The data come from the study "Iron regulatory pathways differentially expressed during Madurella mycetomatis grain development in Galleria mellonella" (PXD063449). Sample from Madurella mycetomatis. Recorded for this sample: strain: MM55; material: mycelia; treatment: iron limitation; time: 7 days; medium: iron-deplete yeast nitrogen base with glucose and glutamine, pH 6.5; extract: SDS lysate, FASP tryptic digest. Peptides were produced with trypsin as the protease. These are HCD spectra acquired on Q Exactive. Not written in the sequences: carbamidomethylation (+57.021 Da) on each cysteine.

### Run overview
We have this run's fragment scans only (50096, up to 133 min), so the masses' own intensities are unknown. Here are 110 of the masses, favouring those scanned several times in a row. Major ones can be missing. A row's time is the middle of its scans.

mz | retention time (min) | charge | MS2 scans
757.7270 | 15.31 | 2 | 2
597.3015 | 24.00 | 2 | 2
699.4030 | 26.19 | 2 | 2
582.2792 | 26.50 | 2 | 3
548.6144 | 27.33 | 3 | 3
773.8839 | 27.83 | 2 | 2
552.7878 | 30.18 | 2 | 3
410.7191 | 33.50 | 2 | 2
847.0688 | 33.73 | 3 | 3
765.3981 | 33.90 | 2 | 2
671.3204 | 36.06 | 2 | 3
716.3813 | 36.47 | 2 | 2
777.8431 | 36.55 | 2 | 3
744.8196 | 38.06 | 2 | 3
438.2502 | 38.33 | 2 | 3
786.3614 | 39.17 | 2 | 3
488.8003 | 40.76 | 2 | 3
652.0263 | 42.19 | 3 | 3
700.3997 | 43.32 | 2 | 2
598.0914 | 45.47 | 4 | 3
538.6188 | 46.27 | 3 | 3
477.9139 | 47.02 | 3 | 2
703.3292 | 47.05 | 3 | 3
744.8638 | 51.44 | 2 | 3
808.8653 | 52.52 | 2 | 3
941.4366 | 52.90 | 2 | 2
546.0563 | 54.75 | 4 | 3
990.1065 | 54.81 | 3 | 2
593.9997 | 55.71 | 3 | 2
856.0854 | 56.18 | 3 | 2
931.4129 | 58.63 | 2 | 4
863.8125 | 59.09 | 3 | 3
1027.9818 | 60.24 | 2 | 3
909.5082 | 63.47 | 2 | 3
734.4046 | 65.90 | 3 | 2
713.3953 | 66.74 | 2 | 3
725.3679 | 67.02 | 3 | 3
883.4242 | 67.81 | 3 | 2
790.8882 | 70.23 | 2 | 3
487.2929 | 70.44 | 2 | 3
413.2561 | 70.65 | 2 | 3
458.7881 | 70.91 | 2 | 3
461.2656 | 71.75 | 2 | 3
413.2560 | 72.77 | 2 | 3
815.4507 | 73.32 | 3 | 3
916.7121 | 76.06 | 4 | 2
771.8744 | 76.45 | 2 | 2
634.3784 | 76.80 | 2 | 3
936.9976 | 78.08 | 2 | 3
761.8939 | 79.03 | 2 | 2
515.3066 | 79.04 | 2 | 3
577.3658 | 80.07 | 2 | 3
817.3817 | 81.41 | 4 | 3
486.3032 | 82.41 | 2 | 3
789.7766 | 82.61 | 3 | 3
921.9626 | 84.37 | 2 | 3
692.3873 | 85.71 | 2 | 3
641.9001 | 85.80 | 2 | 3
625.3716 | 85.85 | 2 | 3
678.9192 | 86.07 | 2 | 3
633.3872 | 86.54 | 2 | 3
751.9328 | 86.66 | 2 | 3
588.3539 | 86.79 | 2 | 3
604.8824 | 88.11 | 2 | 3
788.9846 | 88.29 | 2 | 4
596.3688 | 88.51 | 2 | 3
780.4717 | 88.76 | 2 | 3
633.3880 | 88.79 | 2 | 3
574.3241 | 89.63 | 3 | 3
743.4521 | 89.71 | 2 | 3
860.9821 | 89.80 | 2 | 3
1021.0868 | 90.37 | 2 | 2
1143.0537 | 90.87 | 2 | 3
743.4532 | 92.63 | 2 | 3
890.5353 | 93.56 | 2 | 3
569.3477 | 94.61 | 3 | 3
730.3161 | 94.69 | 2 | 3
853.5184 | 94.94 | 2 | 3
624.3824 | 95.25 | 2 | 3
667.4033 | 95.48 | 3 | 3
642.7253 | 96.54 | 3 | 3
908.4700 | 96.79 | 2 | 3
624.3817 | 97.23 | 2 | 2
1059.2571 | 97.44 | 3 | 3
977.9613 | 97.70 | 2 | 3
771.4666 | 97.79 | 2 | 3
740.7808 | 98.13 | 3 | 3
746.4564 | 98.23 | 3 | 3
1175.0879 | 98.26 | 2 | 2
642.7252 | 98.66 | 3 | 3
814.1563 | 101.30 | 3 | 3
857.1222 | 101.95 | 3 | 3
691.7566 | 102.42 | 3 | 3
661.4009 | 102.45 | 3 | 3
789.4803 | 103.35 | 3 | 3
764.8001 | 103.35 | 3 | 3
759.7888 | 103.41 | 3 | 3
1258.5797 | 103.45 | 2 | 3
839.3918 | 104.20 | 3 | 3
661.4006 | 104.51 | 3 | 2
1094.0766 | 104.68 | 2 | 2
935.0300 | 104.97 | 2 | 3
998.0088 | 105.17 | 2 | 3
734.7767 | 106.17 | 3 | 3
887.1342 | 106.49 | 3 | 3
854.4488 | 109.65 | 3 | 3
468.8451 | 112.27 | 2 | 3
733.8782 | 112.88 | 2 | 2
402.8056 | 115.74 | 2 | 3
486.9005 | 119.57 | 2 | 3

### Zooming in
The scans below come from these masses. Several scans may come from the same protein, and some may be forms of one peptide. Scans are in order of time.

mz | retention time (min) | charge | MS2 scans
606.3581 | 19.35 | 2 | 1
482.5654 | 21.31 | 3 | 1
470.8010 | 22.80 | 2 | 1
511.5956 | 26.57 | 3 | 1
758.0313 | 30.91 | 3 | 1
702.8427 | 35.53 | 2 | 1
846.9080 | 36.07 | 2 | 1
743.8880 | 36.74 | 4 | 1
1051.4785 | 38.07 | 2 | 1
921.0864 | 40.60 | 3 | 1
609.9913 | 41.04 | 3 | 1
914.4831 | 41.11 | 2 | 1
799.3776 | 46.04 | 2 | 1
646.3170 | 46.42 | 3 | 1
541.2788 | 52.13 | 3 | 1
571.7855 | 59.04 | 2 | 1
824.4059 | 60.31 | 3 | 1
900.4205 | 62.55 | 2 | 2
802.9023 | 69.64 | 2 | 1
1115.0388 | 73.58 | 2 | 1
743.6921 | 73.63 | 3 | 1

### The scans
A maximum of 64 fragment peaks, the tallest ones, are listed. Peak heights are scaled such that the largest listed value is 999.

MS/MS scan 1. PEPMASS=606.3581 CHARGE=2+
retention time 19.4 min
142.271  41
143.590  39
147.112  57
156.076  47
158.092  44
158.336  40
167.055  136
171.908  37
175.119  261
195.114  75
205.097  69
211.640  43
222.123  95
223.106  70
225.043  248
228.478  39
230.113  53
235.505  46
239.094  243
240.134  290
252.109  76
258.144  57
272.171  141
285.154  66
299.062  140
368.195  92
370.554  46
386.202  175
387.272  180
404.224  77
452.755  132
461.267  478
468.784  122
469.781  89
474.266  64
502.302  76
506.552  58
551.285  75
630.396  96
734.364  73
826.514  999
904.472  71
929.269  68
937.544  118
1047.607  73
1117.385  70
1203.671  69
What each peak is:
175.119 → y1
387.272 → y3
502.302 → y4
630.396 → y5
826.514 → y7
258.144 → b2
386.202 → b3
158.092 → y1-NH3
937.544 → y8-NH3
468.784 → y8-H2O(2+)
240.134 → b2-H2O
368.195 → b3-H2O
404.224 → b7-H2O(2+)
Likeliest peptide: EKQPVKDLVR - very high
From: Activator of Hsp90 ATPase AHSA1-like N-terminal domain-containing protein (MMYC01_209706, A0A175VRY3)

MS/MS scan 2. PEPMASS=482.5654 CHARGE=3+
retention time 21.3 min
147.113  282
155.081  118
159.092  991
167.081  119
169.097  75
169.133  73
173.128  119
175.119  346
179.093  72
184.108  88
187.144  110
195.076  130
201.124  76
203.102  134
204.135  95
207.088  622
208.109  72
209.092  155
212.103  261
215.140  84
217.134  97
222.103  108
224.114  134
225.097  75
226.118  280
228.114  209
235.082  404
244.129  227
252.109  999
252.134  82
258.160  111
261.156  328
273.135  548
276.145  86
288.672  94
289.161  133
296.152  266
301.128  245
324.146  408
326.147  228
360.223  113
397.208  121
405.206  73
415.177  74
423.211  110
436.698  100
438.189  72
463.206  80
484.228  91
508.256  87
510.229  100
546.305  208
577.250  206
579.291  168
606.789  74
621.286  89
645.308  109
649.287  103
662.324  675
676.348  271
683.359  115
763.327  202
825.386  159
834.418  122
What each peak is:
147.113 → y1
261.156 → y2
360.223 → y3
546.305 → y4
683.359 → y5
252.109 → b2
463.206 → b4
577.250 → b5
763.327 → b6
244.129 → y2-NH3
235.082 → b2-NH3
224.114 → a2
326.147 → NPN internal
423.211 → HWV internal
438.189 → NWH internal
510.229 → WHW internal
649.287 → PNNWH internal
159.092 → Imm-W
Likeliest peptide: HNPNNWHWVNK - very high
From: Activator of Hsp90 ATPase AHSA1-like N-terminal domain-containing protein (MMYC01_209706, A0A175VRY3)

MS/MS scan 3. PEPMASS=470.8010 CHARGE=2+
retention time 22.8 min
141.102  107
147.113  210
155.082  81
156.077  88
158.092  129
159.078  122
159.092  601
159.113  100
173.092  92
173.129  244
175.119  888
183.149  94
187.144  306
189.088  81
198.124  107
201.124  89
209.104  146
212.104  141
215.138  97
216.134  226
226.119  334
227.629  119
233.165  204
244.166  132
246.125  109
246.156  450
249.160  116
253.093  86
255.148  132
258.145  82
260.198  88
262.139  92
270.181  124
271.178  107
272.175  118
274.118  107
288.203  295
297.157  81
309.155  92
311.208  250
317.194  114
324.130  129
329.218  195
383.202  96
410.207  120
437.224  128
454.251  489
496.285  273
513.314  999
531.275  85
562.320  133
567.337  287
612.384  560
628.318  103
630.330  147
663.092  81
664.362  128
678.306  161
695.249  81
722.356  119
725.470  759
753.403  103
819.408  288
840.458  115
What each peak is:
175.119 → y1
288.203 → y2
513.314 → y4
612.384 → y5
725.470 → y6
216.134 → b2
329.218 → b3
158.092 → y1-NH3
271.178 → y2-NH3
496.285 → y4-NH3
198.124 → b2-H2O
311.208 → b3-H2O
Likeliest peptide: SKLVPQLR - very high
From: Activator of Hsp90 ATPase AHSA1-like N-terminal domain-containing protein (MMYC01_209706, A0A175VRY3)

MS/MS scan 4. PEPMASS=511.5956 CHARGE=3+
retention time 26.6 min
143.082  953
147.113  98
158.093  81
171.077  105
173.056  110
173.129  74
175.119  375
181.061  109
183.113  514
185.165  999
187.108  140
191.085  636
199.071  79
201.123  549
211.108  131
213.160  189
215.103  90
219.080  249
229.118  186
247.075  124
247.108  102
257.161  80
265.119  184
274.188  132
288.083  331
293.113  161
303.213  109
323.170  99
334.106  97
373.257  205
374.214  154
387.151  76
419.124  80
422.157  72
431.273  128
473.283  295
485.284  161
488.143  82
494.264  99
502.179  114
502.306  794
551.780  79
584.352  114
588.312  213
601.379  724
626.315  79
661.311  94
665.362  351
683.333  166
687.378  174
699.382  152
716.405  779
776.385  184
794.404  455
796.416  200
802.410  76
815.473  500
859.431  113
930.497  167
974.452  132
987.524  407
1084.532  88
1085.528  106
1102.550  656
What each peak is:
147.113 → y1
303.213 → y2
431.273 → y3
502.306 → y4
601.379 → y5
716.405 → y6
815.473 → y7
930.497 → y8
987.524 → y9
494.264 → y9(2+)
1102.550 → y10
551.780 → y10(2+)
213.160 → b2
485.284 → y4-NH3
584.352 → y5-NH3
699.382 → y6-NH3
1084.532 → y10-H2O
1085.528 → y10-NH3
185.165 → a2
173.056 → DG internal
173.129 → IS-CO internal
183.113 → IS-H2O internal
187.108 → DV-CO internal
191.085 → SM-CO internal
201.123 → IS internal
215.103 → DV internal
219.080 → SM internal
247.075 → MD internal
288.083 → DGD internal
334.106 → SMD internal
387.151 → DGDV internal
419.124 → MDGD internal
Likeliest peptide: VISMDGDVDVAQRK - very high
From: Activator of Hsp90 ATPase AHSA1-like N-terminal domain-containing protein (MMYC01_209706, A0A175VRY3)

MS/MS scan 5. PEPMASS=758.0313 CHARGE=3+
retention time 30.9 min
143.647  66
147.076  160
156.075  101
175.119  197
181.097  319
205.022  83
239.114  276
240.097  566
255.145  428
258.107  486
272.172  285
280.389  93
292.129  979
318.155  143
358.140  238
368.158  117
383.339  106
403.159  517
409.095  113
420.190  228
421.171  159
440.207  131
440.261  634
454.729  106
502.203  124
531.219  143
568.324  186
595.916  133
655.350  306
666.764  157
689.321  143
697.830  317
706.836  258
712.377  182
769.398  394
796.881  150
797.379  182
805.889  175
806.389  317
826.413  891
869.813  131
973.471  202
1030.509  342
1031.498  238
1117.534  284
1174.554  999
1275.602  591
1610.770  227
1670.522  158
What each peak is:
175.119 → y1
272.172 → y2
440.261 → y4
568.324 → y6
655.350 → y7
712.377 → y8
769.398 → y9
826.413 → y10
973.471 → y11
1030.509 → y12
1117.534 → y13
1174.554 → y14
1275.602 → y15
706.836 → y16(2+)
1610.770 → y18
805.889 → y18(2+)
258.107 → b2
421.171 → b3
255.145 → y2-NH3
697.830 → y16-H2O(2+)
796.881 → y18-H2O(2+)
797.379 → y18-NH3(2+)
240.097 → b2-H2O
403.159 → b3-H2O
531.219 → b4-H2O
239.114 → TH internal
292.129 → QY internal
420.190 → QYQ internal
806.389 → y18(2+) M+1
Likeliest peptide: EQYQIPTHTGSGFGGGSGAPAPR - very high
From: DNA-directed RNA polymerases I, II, and III subunit RPABC4 (MMYC01_204903, A0A175W477)

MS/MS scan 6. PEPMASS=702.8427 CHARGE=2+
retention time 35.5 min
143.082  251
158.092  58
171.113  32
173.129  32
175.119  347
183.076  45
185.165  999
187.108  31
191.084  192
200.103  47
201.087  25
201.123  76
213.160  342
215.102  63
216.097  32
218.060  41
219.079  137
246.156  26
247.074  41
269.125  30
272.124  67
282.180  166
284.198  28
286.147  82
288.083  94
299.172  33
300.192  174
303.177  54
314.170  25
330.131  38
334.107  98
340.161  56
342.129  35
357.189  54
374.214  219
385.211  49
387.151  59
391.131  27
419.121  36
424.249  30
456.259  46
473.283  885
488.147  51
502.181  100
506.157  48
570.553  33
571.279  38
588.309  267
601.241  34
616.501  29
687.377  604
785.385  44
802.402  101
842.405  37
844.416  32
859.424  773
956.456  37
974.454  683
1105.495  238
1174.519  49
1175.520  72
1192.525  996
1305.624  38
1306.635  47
Against scan 4, this peptide measures about 128.09 Da lighter. Shared peaks include scan 4's b2. Shifted by that mass: scan 4's y2 to 175.119 (y1 here), y3 to 303.177 (y2 here), y4 to 374.214 (y3 here), y5 to 473.283 (y4 here), y6 to 588.309 (y5 here).
What each peak is:
175.119 → y1
303.177 → y2
374.214 → y3
473.283 → y4
588.309 → y5
687.377 → y6
802.402 → y7
859.424 → y8
974.454 → y9
1105.495 → y10
1192.525 → y11
213.160 → b2
300.192 → b3
158.092 → y1-NH3
286.147 → y2-NH3
357.189 → y3-NH3
456.259 → y4-NH3
571.279 → y5-NH3
785.385 → y7-NH3
842.405 → y8-NH3
1174.519 → y11-H2O
282.180 → b3-H2O
185.165 → a2
171.113 → VA internal
173.129 → IS-CO internal
187.108 → DV-CO internal
191.084 → SM-CO internal
200.103 → AQ internal
201.123 → IS internal
215.102 → DV internal
219.079 → SM internal
247.074 → MD internal
272.124 → GDV internal
288.083 → DGD internal
299.172 → VAQ internal
314.170 → VDV internal
330.131 → DVD internal
334.107 → SMD internal
385.211 → VDVA internal
387.151 → DGDV internal
419.121 → MDGD internal
1175.520 → y11-H2O M+1
Likeliest peptide: VISMDGDVDVAQR - very high
From: Activator of Hsp90 ATPase AHSA1-like N-terminal domain-containing protein (MMYC01_209706, A0A175VRY3)

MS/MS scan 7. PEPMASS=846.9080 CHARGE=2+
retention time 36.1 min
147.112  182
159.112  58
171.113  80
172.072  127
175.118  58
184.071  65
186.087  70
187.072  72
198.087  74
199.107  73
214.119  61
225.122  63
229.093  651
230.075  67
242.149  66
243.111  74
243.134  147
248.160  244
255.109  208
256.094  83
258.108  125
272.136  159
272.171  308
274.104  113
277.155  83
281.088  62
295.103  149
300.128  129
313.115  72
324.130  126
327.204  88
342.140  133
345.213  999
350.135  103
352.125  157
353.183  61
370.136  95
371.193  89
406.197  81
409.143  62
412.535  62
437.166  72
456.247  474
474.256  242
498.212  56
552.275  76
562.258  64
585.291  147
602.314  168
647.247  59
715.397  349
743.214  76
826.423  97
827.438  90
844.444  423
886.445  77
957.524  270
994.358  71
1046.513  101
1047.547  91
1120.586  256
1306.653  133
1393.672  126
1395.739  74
What each peak is:
147.112 → y1
248.160 → y2
345.213 → y3
474.256 → y4
602.314 → y5
715.397 → y6
844.444 → y7
957.524 → y8
1120.586 → y9
1306.653 → y11
1393.672 → y12
229.093 → b3
300.128 → b4
327.204 → y3-H2O
456.247 → y4-H2O
585.291 → y5-NH3
826.423 → y7-H2O
370.136 → b5-NH3
272.136 → a4
171.113 → PT-CO internal
172.072 → GN internal
186.087 → NA internal
187.072 → GE internal
199.107 → PT internal
225.122 → LE-H2O internal
242.149 → LQ internal
243.111 → GNA internal
243.134 → LE internal
256.094 → SGE-H2O internal
258.108 → QE internal
274.104 → SGE internal
277.155 → YL internal
350.135 → GEY internal
353.183 → ELQ-H2O internal
371.193 → ELQ internal
406.197 → EYL internal
437.166 → SGEY internal
Likeliest peptide: GGNASGEYLELQEPTK - very high
From: Activator of Hsp90 ATPase AHSA1-like N-terminal domain-containing protein (MMYC01_209706, A0A175VRY3)

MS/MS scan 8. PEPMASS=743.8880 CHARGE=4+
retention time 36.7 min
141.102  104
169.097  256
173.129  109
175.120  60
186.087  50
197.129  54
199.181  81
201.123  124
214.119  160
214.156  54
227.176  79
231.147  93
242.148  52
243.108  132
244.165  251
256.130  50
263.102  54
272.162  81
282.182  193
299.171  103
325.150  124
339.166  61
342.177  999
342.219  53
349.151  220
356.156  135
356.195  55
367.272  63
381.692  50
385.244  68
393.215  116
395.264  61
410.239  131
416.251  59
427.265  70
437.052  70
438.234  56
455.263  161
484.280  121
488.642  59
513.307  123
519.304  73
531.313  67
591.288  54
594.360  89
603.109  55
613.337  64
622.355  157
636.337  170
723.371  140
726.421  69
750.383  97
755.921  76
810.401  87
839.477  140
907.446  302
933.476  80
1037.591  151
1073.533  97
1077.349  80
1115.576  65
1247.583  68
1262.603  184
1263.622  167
What each peak is:
244.165 → y2
636.337 → y6
723.371 → y7
810.401 → y8
907.446 → y9
1262.603 → y13
201.123 → b2
173.129 → a2
Likeliest peptide: LSPALIVEHGKDIQHAPGSNPSSGFSTPK via the M+1 peak - high
From: Activator of Hsp90 ATPase AHSA1-like N-terminal domain-containing protein (MMYC01_209706, A0A175VRY3)

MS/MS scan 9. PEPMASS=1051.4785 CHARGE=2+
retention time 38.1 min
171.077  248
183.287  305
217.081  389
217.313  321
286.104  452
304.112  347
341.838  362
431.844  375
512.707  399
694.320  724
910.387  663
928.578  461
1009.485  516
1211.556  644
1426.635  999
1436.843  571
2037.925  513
What each peak is:
694.320 → y5
910.387 → y7
1211.556 → y10
1426.635 → y12
217.081 → b2
304.112 → b3
286.104 → b3-H2O
Likeliest peptide: TDSVSSVNTTTVTDNEEFR - high
From: Activator of Hsp90 ATPase AHSA1-like N-terminal domain-containing protein (MMYC01_209706, A0A175VRY3)

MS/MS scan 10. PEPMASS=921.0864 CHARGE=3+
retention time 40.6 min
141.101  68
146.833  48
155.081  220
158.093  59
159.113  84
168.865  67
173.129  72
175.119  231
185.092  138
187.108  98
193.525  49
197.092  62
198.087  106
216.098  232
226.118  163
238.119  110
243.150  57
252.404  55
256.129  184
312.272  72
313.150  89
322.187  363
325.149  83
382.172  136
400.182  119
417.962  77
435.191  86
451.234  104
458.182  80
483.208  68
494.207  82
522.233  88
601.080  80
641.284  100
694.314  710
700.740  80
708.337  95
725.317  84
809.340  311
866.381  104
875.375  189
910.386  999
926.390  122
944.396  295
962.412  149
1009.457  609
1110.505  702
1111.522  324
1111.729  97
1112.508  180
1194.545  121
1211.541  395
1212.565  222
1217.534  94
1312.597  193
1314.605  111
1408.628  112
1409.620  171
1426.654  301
What each peak is:
175.119 → y1
322.187 → y2
451.234 → y3
694.314 → y5
809.340 → y6
910.386 → y7
1009.457 → y8
1110.505 → y9
1211.541 → y10
1312.597 → y11
1426.654 → y12
155.081 → b2
226.118 → b3
313.150 → b4
400.182 → b5
875.375 → b10
962.412 → b11
158.093 → y1-NH3
1408.628 → y12-H2O
1409.620 → y12-NH3
382.172 → b5-H2O
641.284 → b8-H2O
944.396 → b11-H2O
1217.534 → b14-H2O
159.113 → SV-CO internal
187.108 → SV internal
198.087 → NT-H2O internal
216.098 → NT internal
238.119 → PAS-H2O internal
256.129 → PAS internal
Likeliest peptide: GPASSSATTDSVSSVNTTTVTDNEEFR via the M+1 peak - very high
From: Activator of Hsp90 ATPase AHSA1-like N-terminal domain-containing protein (MMYC01_209706, A0A175VRY3)

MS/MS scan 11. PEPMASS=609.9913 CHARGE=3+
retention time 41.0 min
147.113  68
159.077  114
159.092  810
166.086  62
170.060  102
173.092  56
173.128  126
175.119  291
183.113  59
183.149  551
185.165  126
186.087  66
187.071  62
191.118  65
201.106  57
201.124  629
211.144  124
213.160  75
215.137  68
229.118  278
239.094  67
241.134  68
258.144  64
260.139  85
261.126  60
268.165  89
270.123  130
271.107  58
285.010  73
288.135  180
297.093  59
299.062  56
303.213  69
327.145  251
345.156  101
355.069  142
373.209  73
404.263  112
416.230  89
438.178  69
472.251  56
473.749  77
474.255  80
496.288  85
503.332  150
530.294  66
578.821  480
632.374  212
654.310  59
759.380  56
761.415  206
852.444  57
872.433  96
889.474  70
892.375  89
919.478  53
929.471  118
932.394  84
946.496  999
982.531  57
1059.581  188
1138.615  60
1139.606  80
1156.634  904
What each peak is:
175.119 → y1
303.213 → y2
404.263 → y3
503.332 → y4
632.374 → y5
761.415 → y6
889.474 → y7
946.496 → y8
473.749 → y8(2+)
1059.581 → y9
530.294 → y9(2+)
1156.634 → y10
578.821 → y10(2+)
229.118 → b2
929.471 → y8-NH3
1138.615 → y10-H2O
1139.606 → y10-NH3
201.124 → a2
159.077 → TG internal
183.149 → PI-CO internal
186.087 → GQ internal
211.144 → PI internal
258.144 → TGV internal
260.139 → WT-CO internal
268.165 → PIG internal
270.123 → WT-H2O internal
288.135 → WT internal
327.145 → WTG-H2O internal
345.156 → WTG internal
654.310 → PIGQEE internal
159.092 → Imm-W
474.255 → y8(2+) M+1
Likeliest peptide: VEWTGVPIGQEEVTKR - very high
From: Activator of Hsp90 ATPase AHSA1-like N-terminal domain-containing protein (MMYC01_209706, A0A175VRY3)

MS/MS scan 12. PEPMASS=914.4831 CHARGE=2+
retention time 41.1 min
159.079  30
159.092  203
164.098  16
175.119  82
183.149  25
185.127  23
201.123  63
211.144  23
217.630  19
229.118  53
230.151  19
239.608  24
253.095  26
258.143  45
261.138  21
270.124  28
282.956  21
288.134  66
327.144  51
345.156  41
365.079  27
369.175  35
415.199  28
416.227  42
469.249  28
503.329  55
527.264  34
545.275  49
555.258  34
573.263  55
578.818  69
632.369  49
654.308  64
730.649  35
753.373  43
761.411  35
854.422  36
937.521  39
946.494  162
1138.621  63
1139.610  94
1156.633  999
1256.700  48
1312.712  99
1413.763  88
The same neutral mass as scan 11, at another charge and at about the same time. Shared peaks include scan 11's b2, y1, y4, y5, y6, y8, y10 and y10(2+).
What each peak is:
175.119 → y1
503.329 → y4
632.369 → y5
761.411 → y6
946.494 → y8
1156.633 → y10
578.818 → y10(2+)
1312.712 → y12
1413.763 → y13
229.118 → b2
415.199 → b3
573.263 → b5
1138.621 → y10-H2O
1139.610 → y10-NH3
555.258 → b5-H2O
201.123 → a2
183.149 → PI-CO internal
211.144 → PI internal
230.151 → TK internal
258.143 → TGV internal
270.124 → WT-H2O internal
288.134 → WT internal
327.144 → WTG-H2O internal
345.156 → WTG internal
654.308 → PIGQEE internal
159.092 → Imm-W
Likeliest peptide: VEWTGVPIGQEEVTKR - very high
From: Activator of Hsp90 ATPase AHSA1-like N-terminal domain-containing protein (MMYC01_209706, A0A175VRY3)

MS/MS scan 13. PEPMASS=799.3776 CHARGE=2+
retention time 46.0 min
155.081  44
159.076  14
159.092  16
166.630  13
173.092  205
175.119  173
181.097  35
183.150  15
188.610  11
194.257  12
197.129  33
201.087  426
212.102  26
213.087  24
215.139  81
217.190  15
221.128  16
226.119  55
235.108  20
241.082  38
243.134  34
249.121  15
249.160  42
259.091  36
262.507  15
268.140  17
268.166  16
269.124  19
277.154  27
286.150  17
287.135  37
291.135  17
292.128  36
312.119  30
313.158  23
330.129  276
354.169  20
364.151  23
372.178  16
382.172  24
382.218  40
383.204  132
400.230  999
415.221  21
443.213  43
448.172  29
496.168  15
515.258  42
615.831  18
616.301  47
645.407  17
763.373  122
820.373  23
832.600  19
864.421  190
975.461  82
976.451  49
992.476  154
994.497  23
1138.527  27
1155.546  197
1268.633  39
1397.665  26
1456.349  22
What each peak is:
175.119 → y1
400.230 → y3
515.258 → y4
616.301 → y5
763.373 → y6
864.421 → y7
992.476 → y8
1155.546 → y9
1268.633 → y10
1397.665 → y11
201.087 → b2
330.129 → b3
443.213 → b4
286.150 → y2-NH3
382.218 → y3-H2O
383.204 → y3-NH3
975.461 → y8-NH3
312.119 → b3-H2O
173.092 → a2
415.221 → a4
213.087 → DP internal
215.139 → EL-CO internal
221.128 → TF-CO internal
226.119 → PQ internal
241.082 → EE-H2O internal
243.134 → EL internal
249.121 → TF internal
249.160 → LY-CO internal
259.091 → EE internal
277.154 → LY internal
292.128 → YQ internal
364.151 → FTD internal
372.178 → EEL internal
Likeliest peptide: AEELYQTFTDPQR - very high
From: Activator of Hsp90 ATPase AHSA1-like N-terminal domain-containing protein (MMYC01_209706, A0A175VRY3)

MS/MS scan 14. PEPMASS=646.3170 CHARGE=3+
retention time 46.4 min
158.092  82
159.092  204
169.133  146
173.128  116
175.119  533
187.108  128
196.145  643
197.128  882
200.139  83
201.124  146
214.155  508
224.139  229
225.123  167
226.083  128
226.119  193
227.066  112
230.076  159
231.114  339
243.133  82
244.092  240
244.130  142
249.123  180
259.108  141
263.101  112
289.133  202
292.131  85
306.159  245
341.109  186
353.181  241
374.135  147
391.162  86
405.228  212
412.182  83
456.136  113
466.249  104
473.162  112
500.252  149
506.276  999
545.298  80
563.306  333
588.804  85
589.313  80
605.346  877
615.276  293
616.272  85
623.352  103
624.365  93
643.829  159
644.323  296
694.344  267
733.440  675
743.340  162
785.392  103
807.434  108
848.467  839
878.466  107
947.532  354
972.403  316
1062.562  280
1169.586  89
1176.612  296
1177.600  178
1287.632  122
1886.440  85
What each peak is:
175.119 → y1
306.159 → y2
405.228 → y3
506.276 → y4
605.346 → y5
733.440 → y6
848.467 → y7
947.532 → y8
1062.562 → y9
1176.612 → y10
588.804 → y10(2+)
158.092 → y1-NH3
289.133 → y2-NH3
1287.632 → y11-NH3
643.829 → y11-H2O(2+)
644.323 → y11-NH3(2+)
224.139 → b2-H2O
225.123 → b2-NH3
353.181 → b3-H2O
500.252 → b4-H2O
615.276 → b5-H2O
743.340 → b6-H2O
972.403 → b8-H2O
214.155 → a2
173.128 → VT-CO internal
201.124 → VT internal
230.076 → ND internal
243.133 → IE internal
244.092 → DQ internal
244.130 → DK internal
263.101 → FD internal
391.162 → FDQ internal
473.162 → DQND internal
Likeliest peptide: QIEFDQNDVDKVTVMR - very high
From: Activator of Hsp90 ATPase AHSA1-like N-terminal domain-containing protein (MMYC01_209706, A0A175VRY3)

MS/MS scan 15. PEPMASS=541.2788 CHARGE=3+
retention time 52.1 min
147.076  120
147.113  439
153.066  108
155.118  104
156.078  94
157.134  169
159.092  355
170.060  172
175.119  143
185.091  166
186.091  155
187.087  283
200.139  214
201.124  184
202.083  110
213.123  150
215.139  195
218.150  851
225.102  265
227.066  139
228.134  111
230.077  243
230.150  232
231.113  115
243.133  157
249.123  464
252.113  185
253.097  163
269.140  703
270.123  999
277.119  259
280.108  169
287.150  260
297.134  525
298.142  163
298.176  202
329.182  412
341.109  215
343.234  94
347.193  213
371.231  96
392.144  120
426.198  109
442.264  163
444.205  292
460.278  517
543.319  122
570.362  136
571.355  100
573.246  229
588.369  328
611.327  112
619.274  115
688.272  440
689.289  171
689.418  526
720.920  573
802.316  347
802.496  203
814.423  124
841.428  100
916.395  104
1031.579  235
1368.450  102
What each peak is:
147.113 → y1
218.150 → y2
347.193 → y3
460.278 → y4
588.369 → y5
689.418 → y6
802.496 → y7
1031.579 → y9
200.139 → y2-H2O
201.124 → y2-NH3
329.182 → y3-H2O
442.264 → y4-H2O
570.362 → y5-H2O
571.355 → y5-NH3
297.134 → b2-H2O
444.205 → b3-H2O
573.246 → b4-H2O
688.272 → b5-H2O
802.316 → b6-H2O
916.395 → b7-NH3
287.150 → a2
202.083 → DN-CO internal
215.139 → LT internal
228.134 → NL internal
230.077 → DN internal
230.150 → TK internal
243.133 → LE internal
249.123 → FE-CO internal
277.119 → FE internal
343.234 → LTK internal
371.231 → KLE internal
392.144 → FED internal
159.092 → Imm-W
Likeliest peptide: QWFEDNLTKLEAK - very high
From: Activator of Hsp90 ATPase AHSA1-like N-terminal domain-containing protein (MMYC01_209706, A0A175VRY3)

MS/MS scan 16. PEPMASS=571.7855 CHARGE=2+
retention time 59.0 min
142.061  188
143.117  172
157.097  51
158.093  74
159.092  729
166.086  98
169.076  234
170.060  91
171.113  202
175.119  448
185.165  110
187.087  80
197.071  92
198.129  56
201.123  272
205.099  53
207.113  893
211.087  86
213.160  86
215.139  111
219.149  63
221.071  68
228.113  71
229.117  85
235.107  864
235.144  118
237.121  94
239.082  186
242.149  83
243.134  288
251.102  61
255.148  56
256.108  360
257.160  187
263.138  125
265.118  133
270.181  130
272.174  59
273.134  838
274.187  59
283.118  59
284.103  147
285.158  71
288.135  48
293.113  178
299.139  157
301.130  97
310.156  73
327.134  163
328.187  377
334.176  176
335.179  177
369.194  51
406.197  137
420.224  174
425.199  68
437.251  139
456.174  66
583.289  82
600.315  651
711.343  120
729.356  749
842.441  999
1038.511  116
What each peak is:
175.119 → y1
274.187 → y2
437.251 → y3
600.315 → y4
729.356 → y5
842.441 → y6
301.130 → b2
158.093 → y1-NH3
257.160 → y2-NH3
420.224 → y3-NH3
583.289 → y4-NH3
711.343 → y5-H2O
283.118 → b2-H2O
284.103 → b2-NH3
273.134 → a2
215.139 → LE-CO internal
235.144 → YV-CO internal
243.134 → LE internal
263.138 → YV internal
265.118 → EY-CO internal
293.113 → EY internal
299.139 → YY-CO internal
327.134 → YY internal
406.197 → LEY internal
456.174 → EYY internal
159.092 → Imm-W
Likeliest peptide: NWLEYYVR - very high
From: Activator of Hsp90 ATPase AHSA1-like N-terminal domain-containing protein (MMYC01_209706, A0A175VRY3)

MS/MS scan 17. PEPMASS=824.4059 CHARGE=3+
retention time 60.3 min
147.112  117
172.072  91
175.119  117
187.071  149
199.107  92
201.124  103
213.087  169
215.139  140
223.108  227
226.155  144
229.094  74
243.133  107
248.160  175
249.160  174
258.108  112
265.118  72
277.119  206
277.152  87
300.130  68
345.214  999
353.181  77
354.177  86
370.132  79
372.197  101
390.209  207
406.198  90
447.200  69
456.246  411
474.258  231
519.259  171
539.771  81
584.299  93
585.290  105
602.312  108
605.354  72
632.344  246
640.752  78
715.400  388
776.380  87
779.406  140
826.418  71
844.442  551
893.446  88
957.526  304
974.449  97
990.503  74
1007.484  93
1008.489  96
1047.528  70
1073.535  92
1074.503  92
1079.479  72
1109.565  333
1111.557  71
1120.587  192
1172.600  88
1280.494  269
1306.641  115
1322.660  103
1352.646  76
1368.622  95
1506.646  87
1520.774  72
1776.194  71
Relative to scan 7, this peptide measures about 778.39 Da heavier. Shared peaks include scan 7's y3, y4, y5, y6, y7, y8, y9 and y11. Moved by the same mass: that scan's b3 to 1007.484 (b10 here).
What each peak is:
147.112 → y1
248.160 → y2
345.214 → y3
474.258 → y4
602.312 → y5
715.400 → y6
844.442 → y7
957.526 → y8
1120.587 → y9
1306.641 → y11
390.209 → b4
519.259 → b5
632.344 → b6
779.406 → b7
893.446 → b9
1007.484 → b10
539.771 → b11(2+)
456.246 → y4-H2O
584.299 → y5-H2O
585.290 → y5-NH3
826.418 → y7-H2O
372.197 → b4-H2O
172.072 → GN internal
187.071 → GE internal
199.107 → PT internal
215.139 → EL-CO internal
229.094 → GGN internal
243.133 → EL internal
249.160 → YL-CO internal
258.108 → QE internal
277.119 → FE internal
277.152 → YL internal
300.130 → GGNA internal
406.198 → EYL internal
1008.489 → b10 M+1
Likeliest peptide: GGKFELFGGNASGEYLELQEPTK - very high
From: Activator of Hsp90 ATPase AHSA1-like N-terminal domain-containing protein (MMYC01_209706, A0A175VRY3)

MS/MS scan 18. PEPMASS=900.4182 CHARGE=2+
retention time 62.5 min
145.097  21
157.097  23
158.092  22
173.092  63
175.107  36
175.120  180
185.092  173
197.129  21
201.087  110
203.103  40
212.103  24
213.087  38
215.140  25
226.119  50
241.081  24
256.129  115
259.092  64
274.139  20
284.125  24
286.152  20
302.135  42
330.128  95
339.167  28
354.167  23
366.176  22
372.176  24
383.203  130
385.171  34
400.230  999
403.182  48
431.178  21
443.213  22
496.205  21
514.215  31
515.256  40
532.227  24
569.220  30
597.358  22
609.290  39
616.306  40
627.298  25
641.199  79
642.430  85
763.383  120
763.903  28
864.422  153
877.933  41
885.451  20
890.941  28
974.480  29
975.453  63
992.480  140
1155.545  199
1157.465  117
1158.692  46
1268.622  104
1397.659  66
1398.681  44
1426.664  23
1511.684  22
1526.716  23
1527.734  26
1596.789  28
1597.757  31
Against scan 13, this peptide measures about 202.08 Da heavier. The peaks in common include scan 13's y4, y5, y6, y7, y8, y9, y10 and y11.
What each peak is:
175.120 → y1
400.230 → y3
515.256 → y4
616.306 → y5
763.383 → y6
864.422 → y7
992.480 → y8
1155.545 → y9
1268.622 → y10
1397.659 → y11
1526.716 → y12
1597.757 → y13
203.103 → b2
274.139 → b3
403.182 → b4
532.227 → b5
158.092 → y1-NH3
286.152 → y2-NH3
383.203 → y3-NH3
974.480 → y8-H2O
975.453 → y8-NH3
185.092 → b2-H2O
256.129 → b3-H2O
385.171 → b4-H2O
514.215 → b5-H2O
627.298 → b6-H2O
175.107 → a2
145.097 → TA-CO internal
173.092 → TA internal
201.087 → AE internal
213.087 → DP internal
226.119 → PQ internal
241.081 → EE-H2O internal
259.092 → EE internal
284.125 → TAE-H2O internal
302.135 → TAE internal
330.128 → AEE internal
354.167 → EEL-H2O internal
372.176 → EEL internal
431.178 → TAEE internal
443.213 → AEEL internal
Likeliest peptide: TTAEELYQTFTDPQR - high
From: Activator of Hsp90 ATPase AHSA1-like N-terminal domain-containing protein (MMYC01_209706, A0A175VRY3)

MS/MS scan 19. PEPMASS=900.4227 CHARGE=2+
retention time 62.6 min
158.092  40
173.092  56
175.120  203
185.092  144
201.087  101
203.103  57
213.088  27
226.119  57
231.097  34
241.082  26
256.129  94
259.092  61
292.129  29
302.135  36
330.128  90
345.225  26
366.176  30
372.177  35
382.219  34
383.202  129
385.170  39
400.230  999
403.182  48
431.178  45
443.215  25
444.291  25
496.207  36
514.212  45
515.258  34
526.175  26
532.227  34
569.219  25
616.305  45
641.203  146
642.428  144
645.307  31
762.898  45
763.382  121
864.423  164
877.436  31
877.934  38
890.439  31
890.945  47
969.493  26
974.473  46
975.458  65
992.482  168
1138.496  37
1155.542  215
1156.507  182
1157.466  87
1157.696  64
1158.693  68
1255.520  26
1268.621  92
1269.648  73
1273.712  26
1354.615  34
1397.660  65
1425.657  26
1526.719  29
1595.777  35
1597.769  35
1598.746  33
The same precursor as scan 18 and at about the same time. Shared peaks include scan 18's y6, y7, y8, y9, y10, y11, y12 and y13.
What each peak is:
175.120 → y1
400.230 → y3
515.258 → y4
616.305 → y5
763.382 → y6
864.423 → y7
992.482 → y8
1155.542 → y9
1268.621 → y10
1397.660 → y11
1526.719 → y12
1597.769 → y13
203.103 → b2
403.182 → b4
532.227 → b5
645.307 → b6
158.092 → y1-NH3
382.219 → y3-H2O
383.202 → y3-NH3
974.473 → y8-H2O
975.458 → y8-NH3
185.092 → b2-H2O
256.129 → b3-H2O
385.170 → b4-H2O
514.212 → b5-H2O
173.092 → TA internal
201.087 → AE internal
213.088 → DP internal
226.119 → PQ internal
231.097 → EE-CO internal
241.082 → EE-H2O internal
259.092 → EE internal
292.129 → YQ internal
302.135 → TAE internal
330.128 → AEE internal
372.177 → EEL internal
431.178 → TAEE internal
443.215 → AEEL internal
Likeliest peptide: TTAEELYQTFTDPQR - very high
From: Activator of Hsp90 ATPase AHSA1-like N-terminal domain-containing protein (MMYC01_209706, A0A175VRY3)

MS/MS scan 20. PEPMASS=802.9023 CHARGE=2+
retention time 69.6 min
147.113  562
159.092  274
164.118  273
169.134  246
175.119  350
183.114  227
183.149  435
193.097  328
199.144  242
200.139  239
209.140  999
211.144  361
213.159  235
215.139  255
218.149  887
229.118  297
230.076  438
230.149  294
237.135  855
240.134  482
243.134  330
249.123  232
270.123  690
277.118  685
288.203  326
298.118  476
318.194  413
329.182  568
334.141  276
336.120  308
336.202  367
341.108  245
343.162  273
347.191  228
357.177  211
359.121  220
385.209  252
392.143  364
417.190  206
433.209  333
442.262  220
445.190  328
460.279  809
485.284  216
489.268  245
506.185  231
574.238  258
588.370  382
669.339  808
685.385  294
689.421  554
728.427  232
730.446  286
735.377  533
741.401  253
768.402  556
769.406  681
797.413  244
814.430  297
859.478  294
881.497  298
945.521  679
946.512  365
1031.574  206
Relative to scan 15, the neutral mass is about 17.02 Da lighter. The peaks in common include that scan's y1, y2, y3, y4, y5, y6 and y9.
What each peak is:
147.113 → y1
218.149 → y2
347.191 → y3
460.279 → y4
588.370 → y5
689.421 → y6
1031.574 → y9
298.118 → b2
445.190 → b3
574.238 → b4
200.139 → y2-H2O
329.182 → y3-H2O
442.262 → y4-H2O
336.202 → y6-H2O(2+)
270.123 → a2
417.190 → a3
341.108 → EDN-H2O internal
343.162 → DNL internal
359.121 → EDN internal
392.143 → FED internal
506.185 → FEDN internal
159.092 → Imm-W
Likeliest peptide: (-17.03)-QWFEDNLTKLEAK - very high
From: Activator of Hsp90 ATPase AHSA1-like N-terminal domain-containing protein (MMYC01_209706, A0A175VRY3)
Further peaks fit a co-eluting peptide: HVVFGEVLEGYDVVEKIENVK/3 at m/z 801.43, with b2 237.135, y4 489.268, b6 669.339, y6 730.446, b7 768.402

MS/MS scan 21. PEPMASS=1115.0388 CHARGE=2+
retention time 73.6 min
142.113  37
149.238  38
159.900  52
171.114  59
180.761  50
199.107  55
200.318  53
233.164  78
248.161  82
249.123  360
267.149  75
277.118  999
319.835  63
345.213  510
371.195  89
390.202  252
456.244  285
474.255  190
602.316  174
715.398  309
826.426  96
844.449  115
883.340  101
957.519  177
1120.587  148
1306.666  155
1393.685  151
Against scan 17, this peptide measures about 242.13 Da lighter. Recurring here: scan 17's y2, y3, y4, y5, y6, y7, y8 and y9. Moved by the same mass: that scan's b5 to 277.118 (b2 here), b6 to 390.202 (b3 here).
What each peak is:
248.161 → y2
345.213 → y3
474.255 → y4
602.316 → y5
715.398 → y6
844.449 → y7
957.519 → y8
1120.587 → y9
1393.685 → y12
277.118 → b2
390.202 → b3
456.244 → y4-H2O
826.426 → y7-H2O
249.123 → a2
171.114 → PT-CO internal
199.107 → PT internal
371.195 → ELQ internal
Likeliest peptide: FELFGGNASGEYLELQEPTK - very high
From: Activator of Hsp90 ATPase AHSA1-like N-terminal domain-containing protein (MMYC01_209706, A0A175VRY3)

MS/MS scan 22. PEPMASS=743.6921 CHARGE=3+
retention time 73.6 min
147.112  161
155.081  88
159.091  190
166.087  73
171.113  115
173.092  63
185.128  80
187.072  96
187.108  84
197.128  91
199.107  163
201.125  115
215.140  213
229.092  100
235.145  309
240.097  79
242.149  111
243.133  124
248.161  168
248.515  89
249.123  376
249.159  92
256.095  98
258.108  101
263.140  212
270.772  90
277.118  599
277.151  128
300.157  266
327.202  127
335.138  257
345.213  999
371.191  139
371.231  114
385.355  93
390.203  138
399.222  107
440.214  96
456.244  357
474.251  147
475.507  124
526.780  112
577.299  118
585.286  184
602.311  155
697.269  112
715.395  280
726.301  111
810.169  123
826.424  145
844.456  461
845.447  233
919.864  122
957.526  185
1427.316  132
The same neutral mass as scan 21, at another charge and at about the same time. Recurring here: that scan's b3, y2, y3, y4, y5, y6, y7 and y8.
What each peak is:
147.112 → y1
248.161 → y2
345.213 → y3
474.251 → y4
602.311 → y5
715.395 → y6
844.456 → y7
957.526 → y8
277.118 → b2
390.203 → b3
327.202 → y3-H2O
456.244 → y4-H2O
585.286 → y5-NH3
826.424 → y7-H2O
249.123 → a2
171.113 → PT-CO internal
187.072 → GE internal
199.107 → PT internal
215.140 → EL-CO internal
229.092 → GGN internal
240.097 → QE-H2O internal
242.149 → LQ internal
243.133 → EL internal
258.108 → QE internal
371.191 → ELQ internal
Likeliest peptide: FELFGGNASGEYLELQEPTK - very high
From: Activator of Hsp90 ATPase AHSA1-like N-terminal domain-containing protein (MMYC01_209706, A0A175VRY3)

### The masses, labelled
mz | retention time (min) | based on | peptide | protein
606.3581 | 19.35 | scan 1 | EKQPVKDLVR | Activator of Hsp90 ATPase AHSA1-like N-terminal domain-containing protein (A0A175VRY3)
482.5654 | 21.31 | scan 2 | HNPNNWHWVNK | Activator of Hsp90 ATPase AHSA1-like N-terminal domain-containing protein (A0A175VRY3)
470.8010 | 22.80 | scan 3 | SKLVPQLR | Activator of Hsp90 ATPase AHSA1-like N-terminal domain-containing protein (A0A175VRY3)
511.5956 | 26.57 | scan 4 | VISMDGDVDVAQRK | Activator of Hsp90 ATPase AHSA1-like N-terminal domain-containing protein (A0A175VRY3)
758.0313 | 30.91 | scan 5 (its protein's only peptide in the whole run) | EQYQIPTHTGSGFGGGSGAPAPR | DNA-directed RNA polymerases I, II, and III subunit RPABC4 (A0A175W477) (rests on one peptide)
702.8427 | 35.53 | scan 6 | VISMDGDVDVAQR | Activator of Hsp90 ATPase AHSA1-like N-terminal domain-containing protein (A0A175VRY3)
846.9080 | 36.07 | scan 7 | GGNASGEYLELQEPTK | Activator of Hsp90 ATPase AHSA1-like N-terminal domain-containing protein (A0A175VRY3)
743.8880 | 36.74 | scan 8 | LSPALIVEHGKDIQHAPGSNPSSGFSTPK via the M+1 peak | Activator of Hsp90 ATPase AHSA1-like N-terminal domain-containing protein (A0A175VRY3)
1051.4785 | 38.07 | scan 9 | TDSVSSVNTTTVTDNEEFR | Activator of Hsp90 ATPase AHSA1-like N-terminal domain-containing protein (A0A175VRY3)
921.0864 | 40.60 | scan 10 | GPASSSATTDSVSSVNTTTVTDNEEFR via the M+1 peak | Activator of Hsp90 ATPase AHSA1-like N-terminal domain-containing protein (A0A175VRY3)
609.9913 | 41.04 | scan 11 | VEWTGVPIGQEEVTKR | Activator of Hsp90 ATPase AHSA1-like N-terminal domain-containing protein (A0A175VRY3)
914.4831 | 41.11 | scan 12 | VEWTGVPIGQEEVTKR | Activator of Hsp90 ATPase AHSA1-like N-terminal domain-containing protein (A0A175VRY3)
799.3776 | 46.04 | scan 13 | AEELYQTFTDPQR | Activator of Hsp90 ATPase AHSA1-like N-terminal domain-containing protein (A0A175VRY3)
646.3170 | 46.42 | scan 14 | QIEFDQNDVDKVTVMR | Activator of Hsp90 ATPase AHSA1-like N-terminal domain-containing protein (A0A175VRY3)
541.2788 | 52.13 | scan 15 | QWFEDNLTKLEAK | Activator of Hsp90 ATPase AHSA1-like N-terminal domain-containing protein (A0A175VRY3)
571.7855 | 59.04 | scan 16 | NWLEYYVR | Activator of Hsp90 ATPase AHSA1-like N-terminal domain-containing protein (A0A175VRY3)
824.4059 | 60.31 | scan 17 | GGKFELFGGNASGEYLELQEPTK | Activator of Hsp90 ATPase AHSA1-like N-terminal domain-containing protein (A0A175VRY3)
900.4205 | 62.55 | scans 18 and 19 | TTAEELYQTFTDPQR | Activator of Hsp90 ATPase AHSA1-like N-terminal domain-containing protein (A0A175VRY3)
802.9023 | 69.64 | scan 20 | (-17.03)-QWFEDNLTKLEAK | Activator of Hsp90 ATPase AHSA1-like N-terminal domain-containing protein (A0A175VRY3)
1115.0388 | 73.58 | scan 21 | FELFGGNASGEYLELQEPTK | Activator of Hsp90 ATPase AHSA1-like N-terminal domain-containing protein (A0A175VRY3)
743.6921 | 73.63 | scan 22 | FELFGGNASGEYLELQEPTK | Activator of Hsp90 ATPase AHSA1-like N-terminal domain-containing protein (A0A175VRY3)

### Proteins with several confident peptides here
- Scans 1, 2, 3, 4, 6, 7, 8, 9, 10, 11, 12, 13, 14, 15, 16, 17, 18, 19, 20, 21 and 22: 17 peptides of Activator of Hsp90 ATPase AHSA1-like N-terminal domain-containing protein (MMYC01_209706, A0A175VRY3). These scans cover residues 4-14, 22-34, 45-58, 113-130, 136-164, 175-216, 234-256 and 275-314 of its 321 residues.